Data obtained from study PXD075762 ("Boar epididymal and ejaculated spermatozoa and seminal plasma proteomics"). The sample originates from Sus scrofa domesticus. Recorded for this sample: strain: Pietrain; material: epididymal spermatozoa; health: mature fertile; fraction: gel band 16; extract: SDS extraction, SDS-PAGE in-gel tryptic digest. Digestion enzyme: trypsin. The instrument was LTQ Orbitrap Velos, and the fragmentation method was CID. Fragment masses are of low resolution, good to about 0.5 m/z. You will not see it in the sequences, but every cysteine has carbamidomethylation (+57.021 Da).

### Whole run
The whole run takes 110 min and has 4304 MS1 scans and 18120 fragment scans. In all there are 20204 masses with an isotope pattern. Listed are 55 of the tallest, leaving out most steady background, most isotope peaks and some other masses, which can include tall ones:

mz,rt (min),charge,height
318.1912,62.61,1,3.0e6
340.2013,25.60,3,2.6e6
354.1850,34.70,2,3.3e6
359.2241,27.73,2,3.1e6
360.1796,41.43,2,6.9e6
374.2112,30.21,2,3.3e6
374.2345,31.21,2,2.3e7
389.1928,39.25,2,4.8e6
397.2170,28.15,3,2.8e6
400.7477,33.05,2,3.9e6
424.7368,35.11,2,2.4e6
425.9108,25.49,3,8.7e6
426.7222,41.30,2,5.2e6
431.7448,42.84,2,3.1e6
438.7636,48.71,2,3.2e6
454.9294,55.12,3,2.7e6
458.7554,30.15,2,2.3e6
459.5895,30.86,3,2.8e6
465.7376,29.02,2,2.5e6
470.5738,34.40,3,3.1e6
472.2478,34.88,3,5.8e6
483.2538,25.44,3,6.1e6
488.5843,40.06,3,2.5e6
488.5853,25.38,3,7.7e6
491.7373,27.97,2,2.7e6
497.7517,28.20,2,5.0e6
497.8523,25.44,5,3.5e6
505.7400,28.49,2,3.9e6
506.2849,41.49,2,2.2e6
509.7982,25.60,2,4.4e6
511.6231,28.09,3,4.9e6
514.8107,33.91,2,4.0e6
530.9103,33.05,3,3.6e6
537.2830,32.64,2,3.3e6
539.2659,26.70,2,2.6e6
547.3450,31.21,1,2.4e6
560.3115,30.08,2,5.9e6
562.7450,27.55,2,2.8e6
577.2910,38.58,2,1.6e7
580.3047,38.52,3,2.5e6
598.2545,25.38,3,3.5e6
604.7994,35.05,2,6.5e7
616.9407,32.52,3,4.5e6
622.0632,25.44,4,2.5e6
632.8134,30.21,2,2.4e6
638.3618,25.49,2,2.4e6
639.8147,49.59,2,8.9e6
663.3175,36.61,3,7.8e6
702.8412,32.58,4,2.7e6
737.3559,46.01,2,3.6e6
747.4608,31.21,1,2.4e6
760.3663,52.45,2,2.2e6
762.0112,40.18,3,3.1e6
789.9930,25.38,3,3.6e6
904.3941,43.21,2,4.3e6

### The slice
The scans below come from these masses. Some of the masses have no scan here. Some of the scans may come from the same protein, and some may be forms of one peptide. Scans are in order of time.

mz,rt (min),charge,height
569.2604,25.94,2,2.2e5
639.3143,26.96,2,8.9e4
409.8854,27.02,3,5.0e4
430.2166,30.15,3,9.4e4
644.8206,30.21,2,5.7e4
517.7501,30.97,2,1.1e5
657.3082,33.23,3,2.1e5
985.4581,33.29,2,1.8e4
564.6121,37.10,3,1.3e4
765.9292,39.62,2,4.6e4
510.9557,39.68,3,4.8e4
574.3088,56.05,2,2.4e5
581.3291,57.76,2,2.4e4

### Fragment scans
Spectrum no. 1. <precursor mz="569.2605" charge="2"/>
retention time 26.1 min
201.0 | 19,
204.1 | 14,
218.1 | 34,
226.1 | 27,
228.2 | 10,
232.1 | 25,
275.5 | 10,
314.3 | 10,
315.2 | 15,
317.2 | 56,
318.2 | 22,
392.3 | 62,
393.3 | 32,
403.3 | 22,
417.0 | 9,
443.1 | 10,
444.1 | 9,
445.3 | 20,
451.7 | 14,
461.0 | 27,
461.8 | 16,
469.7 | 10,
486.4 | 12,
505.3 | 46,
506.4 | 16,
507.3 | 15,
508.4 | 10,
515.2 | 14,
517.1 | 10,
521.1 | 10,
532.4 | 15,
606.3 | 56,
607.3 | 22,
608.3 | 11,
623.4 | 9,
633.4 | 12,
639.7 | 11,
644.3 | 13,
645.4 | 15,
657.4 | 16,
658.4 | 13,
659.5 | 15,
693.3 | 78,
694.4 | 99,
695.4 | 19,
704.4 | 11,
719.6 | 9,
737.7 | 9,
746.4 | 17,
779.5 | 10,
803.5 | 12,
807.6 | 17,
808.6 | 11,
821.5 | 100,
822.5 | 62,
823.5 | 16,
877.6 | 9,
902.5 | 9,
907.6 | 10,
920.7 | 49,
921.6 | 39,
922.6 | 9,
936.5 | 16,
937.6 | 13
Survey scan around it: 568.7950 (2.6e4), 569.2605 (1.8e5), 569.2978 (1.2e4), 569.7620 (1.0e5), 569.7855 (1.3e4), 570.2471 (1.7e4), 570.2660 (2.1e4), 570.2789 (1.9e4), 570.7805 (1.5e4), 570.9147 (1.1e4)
Sequence: GCVQSTLCGR 0.99
Protein: Sperm acrosome associated 4 (SPACA4, D5K890)
Peak annotations:
mz,ion
218.1,b2
232.1,y2
317.2,b3
392.3,y3
445.3,b4
461.0,y8^2
505.3,y4
506.4,y4 M+1
515.2,b5-NH3
532.4,b5
606.3,y5
607.3,y5 M+1
633.4,b6
693.3,y6
746.4,b7
821.5,y7
822.5,y7 M+1
902.5,y8-H2O
920.7,y8

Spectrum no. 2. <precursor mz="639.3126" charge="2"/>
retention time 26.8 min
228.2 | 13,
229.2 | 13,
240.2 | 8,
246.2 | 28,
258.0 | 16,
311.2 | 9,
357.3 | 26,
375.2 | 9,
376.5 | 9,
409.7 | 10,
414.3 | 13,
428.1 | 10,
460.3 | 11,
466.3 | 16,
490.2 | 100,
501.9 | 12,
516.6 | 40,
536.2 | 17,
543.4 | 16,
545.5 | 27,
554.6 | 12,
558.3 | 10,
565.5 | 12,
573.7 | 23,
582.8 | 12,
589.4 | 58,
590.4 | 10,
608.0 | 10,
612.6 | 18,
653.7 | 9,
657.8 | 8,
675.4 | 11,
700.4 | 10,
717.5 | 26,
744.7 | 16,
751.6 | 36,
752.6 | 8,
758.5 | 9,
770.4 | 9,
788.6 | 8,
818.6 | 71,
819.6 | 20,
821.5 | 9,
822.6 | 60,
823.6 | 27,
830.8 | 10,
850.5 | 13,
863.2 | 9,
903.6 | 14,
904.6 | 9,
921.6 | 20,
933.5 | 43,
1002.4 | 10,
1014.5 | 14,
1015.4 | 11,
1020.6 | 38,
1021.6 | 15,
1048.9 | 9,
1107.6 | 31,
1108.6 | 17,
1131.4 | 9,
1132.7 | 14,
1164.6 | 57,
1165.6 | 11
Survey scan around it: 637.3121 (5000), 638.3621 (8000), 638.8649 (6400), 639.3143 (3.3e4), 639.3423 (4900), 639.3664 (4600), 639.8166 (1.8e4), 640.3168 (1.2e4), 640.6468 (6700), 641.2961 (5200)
Sequence: IGSSDTQVDEVK 0.99
Protein: Tripartite motif containing 42 (A0A8D1HJ31)
Peak annotations:
mz,ion
228.2,y2-H2O
229.2,y2-NH3
240.2,b3-H2O
246.2,y2
357.3,y3-H2O
375.2,y3
409.7,y7^2
460.3,b5
490.2,y4
582.8,y11^2
589.4,y5
590.4,y5 M+1
700.4,y6-NH3
717.5,y6
770.4,b8-H2O
818.6,y7
819.6,y7 M+1
933.5,y8
1014.5,b10-H2O
1020.6,y9
1021.6,y9 M+1
1107.6,y10
1108.6,y10 M+1
1164.6,y11
1165.6,y11 M+1

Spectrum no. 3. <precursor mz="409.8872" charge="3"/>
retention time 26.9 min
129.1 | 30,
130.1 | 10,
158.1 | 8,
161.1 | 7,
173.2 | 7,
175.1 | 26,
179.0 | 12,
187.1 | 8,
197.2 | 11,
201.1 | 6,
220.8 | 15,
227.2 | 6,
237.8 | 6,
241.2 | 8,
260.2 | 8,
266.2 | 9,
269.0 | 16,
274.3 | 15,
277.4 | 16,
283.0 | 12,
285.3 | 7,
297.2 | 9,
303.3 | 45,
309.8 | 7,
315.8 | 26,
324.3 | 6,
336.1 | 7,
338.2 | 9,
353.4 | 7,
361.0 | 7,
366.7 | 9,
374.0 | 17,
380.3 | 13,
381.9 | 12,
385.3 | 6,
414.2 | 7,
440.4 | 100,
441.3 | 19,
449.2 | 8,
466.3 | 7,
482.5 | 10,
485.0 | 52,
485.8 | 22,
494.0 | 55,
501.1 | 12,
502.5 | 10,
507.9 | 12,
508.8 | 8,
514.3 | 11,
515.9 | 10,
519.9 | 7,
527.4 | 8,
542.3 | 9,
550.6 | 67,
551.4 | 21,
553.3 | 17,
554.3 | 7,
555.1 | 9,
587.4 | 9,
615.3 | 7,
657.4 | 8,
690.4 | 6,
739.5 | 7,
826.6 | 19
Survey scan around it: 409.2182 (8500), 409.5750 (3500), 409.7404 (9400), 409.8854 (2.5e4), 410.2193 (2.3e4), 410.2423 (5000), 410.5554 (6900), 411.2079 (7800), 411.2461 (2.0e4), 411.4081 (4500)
Sequence: KLCSWLHQR 0.99
Protein: Uncharacterized protein (A0A480GN19)
Peak annotations:
mz,ion
175.1,y1
220.8,y3^2
277.4,y4^2
285.3,y2-H2O
303.3,y2
338.2,b5^2
385.3,b3-NH3
440.4,y3
441.3,y3 M+1
485.0,y7-H2O^2
494.0,y7^2
527.4,b8^2
550.6,y8^2
553.3,y4
554.3,y4 M+1
657.4,b5-H2O
739.5,y5
826.6,y6

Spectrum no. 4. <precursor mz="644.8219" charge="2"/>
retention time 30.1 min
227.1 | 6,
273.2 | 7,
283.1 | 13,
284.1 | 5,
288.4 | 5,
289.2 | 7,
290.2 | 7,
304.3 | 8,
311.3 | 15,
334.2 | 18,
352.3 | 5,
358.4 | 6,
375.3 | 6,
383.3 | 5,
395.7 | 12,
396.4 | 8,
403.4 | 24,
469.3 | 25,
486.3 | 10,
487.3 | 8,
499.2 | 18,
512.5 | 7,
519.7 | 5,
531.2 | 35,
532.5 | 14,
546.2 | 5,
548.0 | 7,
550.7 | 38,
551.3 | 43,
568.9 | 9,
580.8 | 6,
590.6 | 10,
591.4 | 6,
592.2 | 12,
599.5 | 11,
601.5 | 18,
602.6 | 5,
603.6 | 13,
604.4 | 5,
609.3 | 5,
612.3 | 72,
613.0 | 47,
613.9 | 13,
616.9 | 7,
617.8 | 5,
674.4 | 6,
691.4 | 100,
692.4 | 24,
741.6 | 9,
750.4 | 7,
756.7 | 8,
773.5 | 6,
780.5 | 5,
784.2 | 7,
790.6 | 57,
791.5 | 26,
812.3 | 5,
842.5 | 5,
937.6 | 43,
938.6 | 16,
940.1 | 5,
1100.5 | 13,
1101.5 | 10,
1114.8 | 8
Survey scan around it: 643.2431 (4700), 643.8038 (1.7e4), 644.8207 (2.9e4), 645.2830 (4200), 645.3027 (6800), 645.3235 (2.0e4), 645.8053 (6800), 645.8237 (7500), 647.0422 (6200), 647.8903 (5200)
Sequence: STYFVCKVER 0.99
Protein: Uncharacterized protein (A0A8D1E8J2)
Peak annotations:
mz,ion
304.3,y2
334.2,b3-H2O
352.3,b3
395.7,y6^2
403.4,y3
469.3,y7^2
499.2,b4
531.2,y4
550.7,y8^2
601.5,y9^2
674.4,y5-NH3
691.4,y5
692.4,y5 M+1
773.5,y6-NH3
790.6,y6
791.5,y6 M+1
937.6,y7
938.6,y7 M+1
1100.5,y8
1101.5,y8 M+1

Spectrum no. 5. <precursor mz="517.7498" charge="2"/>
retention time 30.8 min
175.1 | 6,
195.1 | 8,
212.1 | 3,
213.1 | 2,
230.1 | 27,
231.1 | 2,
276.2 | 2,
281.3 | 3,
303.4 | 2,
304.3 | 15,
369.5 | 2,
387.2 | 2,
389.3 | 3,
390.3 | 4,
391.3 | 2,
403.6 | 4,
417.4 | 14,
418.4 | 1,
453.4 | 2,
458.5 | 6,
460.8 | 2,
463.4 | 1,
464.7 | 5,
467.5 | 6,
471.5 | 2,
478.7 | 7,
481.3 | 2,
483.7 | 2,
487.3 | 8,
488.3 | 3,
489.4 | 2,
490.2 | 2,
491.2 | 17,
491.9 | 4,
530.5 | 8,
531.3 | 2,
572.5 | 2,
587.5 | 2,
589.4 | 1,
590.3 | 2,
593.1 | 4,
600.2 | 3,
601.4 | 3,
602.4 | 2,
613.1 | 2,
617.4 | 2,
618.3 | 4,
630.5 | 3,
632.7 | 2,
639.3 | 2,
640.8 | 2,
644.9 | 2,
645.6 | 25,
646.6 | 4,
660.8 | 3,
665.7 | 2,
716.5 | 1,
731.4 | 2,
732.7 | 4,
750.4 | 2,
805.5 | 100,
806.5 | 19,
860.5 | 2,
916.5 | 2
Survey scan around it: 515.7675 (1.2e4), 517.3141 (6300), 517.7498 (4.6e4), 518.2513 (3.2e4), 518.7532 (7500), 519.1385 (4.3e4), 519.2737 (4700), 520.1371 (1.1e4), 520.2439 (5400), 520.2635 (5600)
Sequence: TQCDILER 0.99
Protein: Uncharacterized protein (A0A8D1E8J2)
Peak annotations:
mz,ion
175.1,y1
212.1,b2-H2O
230.1,b2
304.3,y2
390.3,b3
417.4,y3
418.4,y3 M+1
467.5,y7^2
487.3,b4-H2O
530.5,y4
531.3,y4 M+1
600.2,b5-H2O
618.3,b5
645.6,y5
646.6,y5 M+1
805.5,y6
806.5,y6 M+1
860.5,b7

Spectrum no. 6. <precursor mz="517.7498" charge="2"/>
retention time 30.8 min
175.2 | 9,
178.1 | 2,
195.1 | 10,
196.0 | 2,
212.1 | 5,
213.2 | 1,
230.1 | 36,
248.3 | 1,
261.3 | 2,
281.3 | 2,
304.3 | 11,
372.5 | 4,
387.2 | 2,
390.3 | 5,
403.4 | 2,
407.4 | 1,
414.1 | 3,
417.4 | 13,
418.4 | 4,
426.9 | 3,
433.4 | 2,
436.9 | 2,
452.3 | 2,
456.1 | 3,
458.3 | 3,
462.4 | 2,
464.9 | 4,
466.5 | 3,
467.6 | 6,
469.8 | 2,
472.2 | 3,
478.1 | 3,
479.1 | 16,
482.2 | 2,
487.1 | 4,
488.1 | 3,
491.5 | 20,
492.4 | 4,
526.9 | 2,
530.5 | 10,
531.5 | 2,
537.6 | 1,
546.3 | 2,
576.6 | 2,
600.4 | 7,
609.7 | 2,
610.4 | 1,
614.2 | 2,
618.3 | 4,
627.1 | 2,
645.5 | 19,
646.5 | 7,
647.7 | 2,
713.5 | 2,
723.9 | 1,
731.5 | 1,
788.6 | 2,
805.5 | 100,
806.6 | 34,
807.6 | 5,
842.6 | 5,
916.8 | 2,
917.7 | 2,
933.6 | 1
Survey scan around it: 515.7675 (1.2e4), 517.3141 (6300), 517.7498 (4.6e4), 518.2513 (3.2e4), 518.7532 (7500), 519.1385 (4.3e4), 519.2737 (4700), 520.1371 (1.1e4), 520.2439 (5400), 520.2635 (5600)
The same precursor as scan 5 and at about the same time. Recurring here: that scan's b3, b5, y1, y2, y3, y4, y5 and y6.
Sequence: TQCDILER 0.99
Protein: Uncharacterized protein (A0A8D1E8J2)
Peak annotations:
mz,ion
175.2,y1
212.1,b2-H2O
230.1,b2
304.3,y2
390.3,b3
403.4,y6^2
417.4,y3
418.4,y3 M+1
530.5,y4
531.5,y4 M+1
600.4,b5-H2O
618.3,b5
645.5,y5
646.5,y5 M+1
713.5,b6-H2O
805.5,y6
806.6,y6 M+1
842.6,b7-H2O

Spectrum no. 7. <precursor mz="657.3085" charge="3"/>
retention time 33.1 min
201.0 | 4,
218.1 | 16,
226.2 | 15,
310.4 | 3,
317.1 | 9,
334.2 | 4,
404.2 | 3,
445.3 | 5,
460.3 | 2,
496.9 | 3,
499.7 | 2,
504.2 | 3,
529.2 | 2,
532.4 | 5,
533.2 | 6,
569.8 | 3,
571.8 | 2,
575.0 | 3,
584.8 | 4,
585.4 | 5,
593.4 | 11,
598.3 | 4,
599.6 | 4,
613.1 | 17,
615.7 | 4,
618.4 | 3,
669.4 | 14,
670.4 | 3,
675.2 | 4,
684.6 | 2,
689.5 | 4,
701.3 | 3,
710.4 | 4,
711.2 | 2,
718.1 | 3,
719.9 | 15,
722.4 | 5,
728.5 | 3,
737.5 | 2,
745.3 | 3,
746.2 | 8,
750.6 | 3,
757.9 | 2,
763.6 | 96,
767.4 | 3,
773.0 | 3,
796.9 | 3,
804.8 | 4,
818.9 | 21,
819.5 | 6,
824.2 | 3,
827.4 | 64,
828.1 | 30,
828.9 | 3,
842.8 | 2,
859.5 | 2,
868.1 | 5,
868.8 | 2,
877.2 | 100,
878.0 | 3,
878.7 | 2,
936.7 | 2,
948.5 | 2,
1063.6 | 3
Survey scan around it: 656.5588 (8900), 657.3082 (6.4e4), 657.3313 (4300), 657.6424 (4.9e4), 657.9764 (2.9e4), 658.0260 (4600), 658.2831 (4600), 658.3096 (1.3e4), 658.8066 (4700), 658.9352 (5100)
Against scan 1, the neutral mass is about 832.40 Da heavier. Shared peaks include that scan's b2, b3, b4, b5 and b7. Moved by the same mass, divided by the ion's charge: scan 1's y8^2 to 877.2 (y15^2 here).
Sequence: GCVQSTLCGREEPVSYK 0.99
Protein: Sperm acrosome associated 4 (SPACA4, D5K890)
Peak annotations:
mz,ion
218.1,b2
310.4,y2
317.1,b3
445.3,b4
532.4,b5
593.4,y5
613.1,y10^2
669.4,y11^2
689.5,b12^2
719.9,y12^2
722.4,y6
746.2,b7
763.6,y13^2
818.9,y14-H2O^2 or y14-NH3^2
827.4,y14^2
877.2,y15^2

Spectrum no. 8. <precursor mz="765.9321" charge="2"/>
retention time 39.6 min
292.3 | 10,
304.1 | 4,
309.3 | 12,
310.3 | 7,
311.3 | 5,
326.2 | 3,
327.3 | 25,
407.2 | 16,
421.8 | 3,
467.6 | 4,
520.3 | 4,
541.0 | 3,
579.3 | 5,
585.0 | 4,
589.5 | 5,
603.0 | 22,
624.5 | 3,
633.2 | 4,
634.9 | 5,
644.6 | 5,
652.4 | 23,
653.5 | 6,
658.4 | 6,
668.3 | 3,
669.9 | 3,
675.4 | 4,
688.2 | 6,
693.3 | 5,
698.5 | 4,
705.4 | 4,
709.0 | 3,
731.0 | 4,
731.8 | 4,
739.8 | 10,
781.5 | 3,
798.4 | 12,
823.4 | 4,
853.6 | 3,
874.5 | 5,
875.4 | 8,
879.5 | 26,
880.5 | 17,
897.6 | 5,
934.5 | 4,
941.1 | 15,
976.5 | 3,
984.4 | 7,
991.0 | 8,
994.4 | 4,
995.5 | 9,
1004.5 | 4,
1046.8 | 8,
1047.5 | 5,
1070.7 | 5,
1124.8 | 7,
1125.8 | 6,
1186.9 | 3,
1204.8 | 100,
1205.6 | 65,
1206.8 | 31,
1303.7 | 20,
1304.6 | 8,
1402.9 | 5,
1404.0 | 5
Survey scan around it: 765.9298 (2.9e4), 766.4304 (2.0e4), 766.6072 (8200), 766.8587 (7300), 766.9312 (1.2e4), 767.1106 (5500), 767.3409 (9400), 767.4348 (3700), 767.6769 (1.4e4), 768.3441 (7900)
Sequence: KVVPIDSSANLPYK 0.99
Protein: Uncharacterized protein (A0A8D1E8J2)
Peak annotations:
mz,ion
292.3,y2-H2O
309.3,b3-H2O
327.3,b3
407.2,y3
603.0,y11^2
624.5,a6
652.4,b6
653.5,b6 M+1
705.4,y6
879.5,y8
897.6,b9
976.5,y9-H2O
1124.8,b11
1125.8,b11 M+1
1204.8,y11
1205.6,y11 M+1
1303.7,y12
1304.6,y12 M+1
1402.9,y13
1404.0,y13 M+1

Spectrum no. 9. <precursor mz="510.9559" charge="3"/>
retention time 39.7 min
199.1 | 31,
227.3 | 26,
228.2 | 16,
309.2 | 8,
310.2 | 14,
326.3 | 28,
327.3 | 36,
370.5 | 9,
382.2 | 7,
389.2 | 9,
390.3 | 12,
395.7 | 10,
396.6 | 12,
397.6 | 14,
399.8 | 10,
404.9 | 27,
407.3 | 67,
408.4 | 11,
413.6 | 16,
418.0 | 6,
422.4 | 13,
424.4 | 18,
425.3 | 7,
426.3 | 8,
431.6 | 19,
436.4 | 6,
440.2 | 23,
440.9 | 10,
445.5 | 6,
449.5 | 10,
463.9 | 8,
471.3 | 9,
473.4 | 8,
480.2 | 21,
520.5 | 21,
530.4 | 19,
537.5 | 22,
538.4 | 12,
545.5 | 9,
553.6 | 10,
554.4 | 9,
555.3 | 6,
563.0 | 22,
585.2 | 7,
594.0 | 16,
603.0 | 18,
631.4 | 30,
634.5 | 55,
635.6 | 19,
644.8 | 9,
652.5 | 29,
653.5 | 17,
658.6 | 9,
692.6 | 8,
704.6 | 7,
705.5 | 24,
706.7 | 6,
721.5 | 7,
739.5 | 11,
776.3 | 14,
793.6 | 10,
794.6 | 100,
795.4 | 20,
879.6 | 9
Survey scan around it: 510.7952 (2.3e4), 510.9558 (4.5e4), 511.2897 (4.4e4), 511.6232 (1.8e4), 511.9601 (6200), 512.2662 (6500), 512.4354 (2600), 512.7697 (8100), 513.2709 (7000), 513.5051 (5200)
Same neutral mass as scan 8, in a different charge state and at about the same time. Shared peaks include scan 8's b3, y3 and y6.
Sequence: KVVPIDSSANLPYK 0.99
Protein: Uncharacterized protein (A0A8D1E8J2)
Peak annotations:
mz,ion
309.2,b3-H2O
310.2,y2
327.3,b3
370.5,b7^2
390.3,y3-NH3
404.9,b8-H2O^2
407.3,y3
408.4,y3 M+1
424.4,b4
425.3,b4 M+1
449.5,b9^2
520.5,y4 or b5-NH3
537.5,b5
563.0,b11^2
634.5,y5
635.6,y5 M+1
652.5,b6 or y12^2
705.5,y6
706.7,y6 M+1
721.5,b7-H2O
739.5,b7

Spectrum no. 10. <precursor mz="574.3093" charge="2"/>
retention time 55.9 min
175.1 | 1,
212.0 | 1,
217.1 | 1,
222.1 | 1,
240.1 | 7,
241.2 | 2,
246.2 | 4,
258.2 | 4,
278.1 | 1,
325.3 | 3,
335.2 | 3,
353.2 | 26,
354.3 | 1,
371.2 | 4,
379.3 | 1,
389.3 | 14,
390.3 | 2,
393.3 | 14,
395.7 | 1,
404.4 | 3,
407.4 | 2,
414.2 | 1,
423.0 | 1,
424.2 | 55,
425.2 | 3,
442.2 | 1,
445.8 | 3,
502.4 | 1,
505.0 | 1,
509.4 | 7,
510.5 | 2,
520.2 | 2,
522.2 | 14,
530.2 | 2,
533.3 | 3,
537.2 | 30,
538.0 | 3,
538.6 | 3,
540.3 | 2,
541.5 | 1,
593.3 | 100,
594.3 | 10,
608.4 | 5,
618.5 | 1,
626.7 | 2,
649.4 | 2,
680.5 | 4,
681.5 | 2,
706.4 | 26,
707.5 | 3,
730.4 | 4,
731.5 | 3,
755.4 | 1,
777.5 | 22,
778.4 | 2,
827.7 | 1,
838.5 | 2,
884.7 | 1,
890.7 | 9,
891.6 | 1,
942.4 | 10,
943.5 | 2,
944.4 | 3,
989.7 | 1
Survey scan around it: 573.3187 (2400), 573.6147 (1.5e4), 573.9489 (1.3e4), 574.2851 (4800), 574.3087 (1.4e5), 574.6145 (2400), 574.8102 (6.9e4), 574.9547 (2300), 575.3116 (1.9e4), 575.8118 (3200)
Sequence: EQLAIAEFAR 0.99
Protein: T-complex protein 1 subunit alpha (A0A8D1D132)
Peak annotations:
mz,ion
240.1,b2-H2O
246.2,y2
258.2,b2
353.2,b3-H2O
371.2,b3
389.3,y7^2
393.3,y3
424.2,b4-H2O
445.8,y8^2
522.2,y4
537.2,b5-H2O
538.0,b5-H2O M+1
593.3,y5
594.3,y5 M+1
608.4,b6-H2O
706.4,y6
707.5,y6 M+1
777.5,y7
778.4,y7 M+1
890.7,y8
891.6,y8 M+1

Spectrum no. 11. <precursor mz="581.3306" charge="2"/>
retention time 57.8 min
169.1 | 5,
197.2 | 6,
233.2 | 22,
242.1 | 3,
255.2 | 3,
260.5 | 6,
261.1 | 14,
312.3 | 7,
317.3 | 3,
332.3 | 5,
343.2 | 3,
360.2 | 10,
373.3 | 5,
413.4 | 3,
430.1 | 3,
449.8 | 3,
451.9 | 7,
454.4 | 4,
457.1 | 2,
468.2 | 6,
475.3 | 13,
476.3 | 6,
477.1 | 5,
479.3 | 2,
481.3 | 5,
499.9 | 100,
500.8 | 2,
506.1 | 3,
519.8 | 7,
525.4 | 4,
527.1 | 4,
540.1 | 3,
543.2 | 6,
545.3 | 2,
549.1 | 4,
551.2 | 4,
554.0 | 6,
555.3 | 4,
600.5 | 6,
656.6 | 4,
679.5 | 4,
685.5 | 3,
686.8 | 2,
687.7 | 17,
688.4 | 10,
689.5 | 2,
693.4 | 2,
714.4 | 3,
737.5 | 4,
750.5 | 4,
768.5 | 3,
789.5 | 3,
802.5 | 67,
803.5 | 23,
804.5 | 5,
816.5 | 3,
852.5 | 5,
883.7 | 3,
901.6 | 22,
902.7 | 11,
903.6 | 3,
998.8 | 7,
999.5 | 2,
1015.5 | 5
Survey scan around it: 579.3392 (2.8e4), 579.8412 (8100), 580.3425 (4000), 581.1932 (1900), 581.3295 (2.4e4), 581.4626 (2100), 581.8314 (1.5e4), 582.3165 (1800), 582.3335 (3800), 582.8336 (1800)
Sequence: YPVN(deam)SINILK 0.95
Protein: T-complex protein 1 subunit alpha (A0A8D1D132)
Peak annotations:
mz,ion
233.2,a2
260.5,y2
261.1,b2
332.3,a3
360.2,b3
373.3,y3
475.3,b4
499.9,y9^2
545.3,b5-NH3
600.5,y5
687.7,y6
789.5,b7
802.5,y7
803.5,y7 M+1
883.7,y8-H2O
901.6,y8

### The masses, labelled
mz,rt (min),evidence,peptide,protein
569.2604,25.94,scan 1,GCVQSTLCGR,SPACA4
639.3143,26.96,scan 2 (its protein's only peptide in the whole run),IGSSDTQVDEVK,Tripartite motif containing 42 (A0A8D1HJ31) (rests on one peptide)
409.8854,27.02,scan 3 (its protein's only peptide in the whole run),KLCSWLHQR,Uncharacterized protein (A0A480GN19) (rests on one peptide)
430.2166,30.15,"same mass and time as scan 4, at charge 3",STYFVCKVER,Uncharacterized protein (A0A8D1E8J2)
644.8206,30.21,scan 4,STYFVCKVER,Uncharacterized protein (A0A8D1E8J2)
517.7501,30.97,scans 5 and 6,TQCDILER,Uncharacterized protein (A0A8D1E8J2)
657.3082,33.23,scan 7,GCVQSTLCGREEPVSYK,SPACA4
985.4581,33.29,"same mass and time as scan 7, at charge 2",GCVQSTLCGREEPVSYK,SPACA4
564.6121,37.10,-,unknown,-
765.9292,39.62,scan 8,KVVPIDSSANLPYK,Uncharacterized protein (A0A8D1E8J2)
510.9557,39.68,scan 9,KVVPIDSSANLPYK,Uncharacterized protein (A0A8D1E8J2)
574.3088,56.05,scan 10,EQLAIAEFAR,T-complex protein 1 subunit alpha (A0A8D1D132)
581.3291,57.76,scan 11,YPVN(deam)SINILK,T-complex protein 1 subunit alpha (A0A8D1D132)

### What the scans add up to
- Scans 1 and 7: 2 peptides of Sperm acrosome associated 4 (SPACA4, D5K890). These scans cover residues 64-80 of its 126 residues.
- Scans 4, 5, 6, 8 and 9: 3 peptides of Uncharacterized protein (A0A8D1E8J2). These scans cover residues 70-79, 110-117 and 130-143 of its 174 residues.
- Scans 10 and 11: 2 peptides of T-complex protein 1 subunit alpha (A0A8D1D132). These scans cover residues 193-202 and 437-446 of its 559 residues.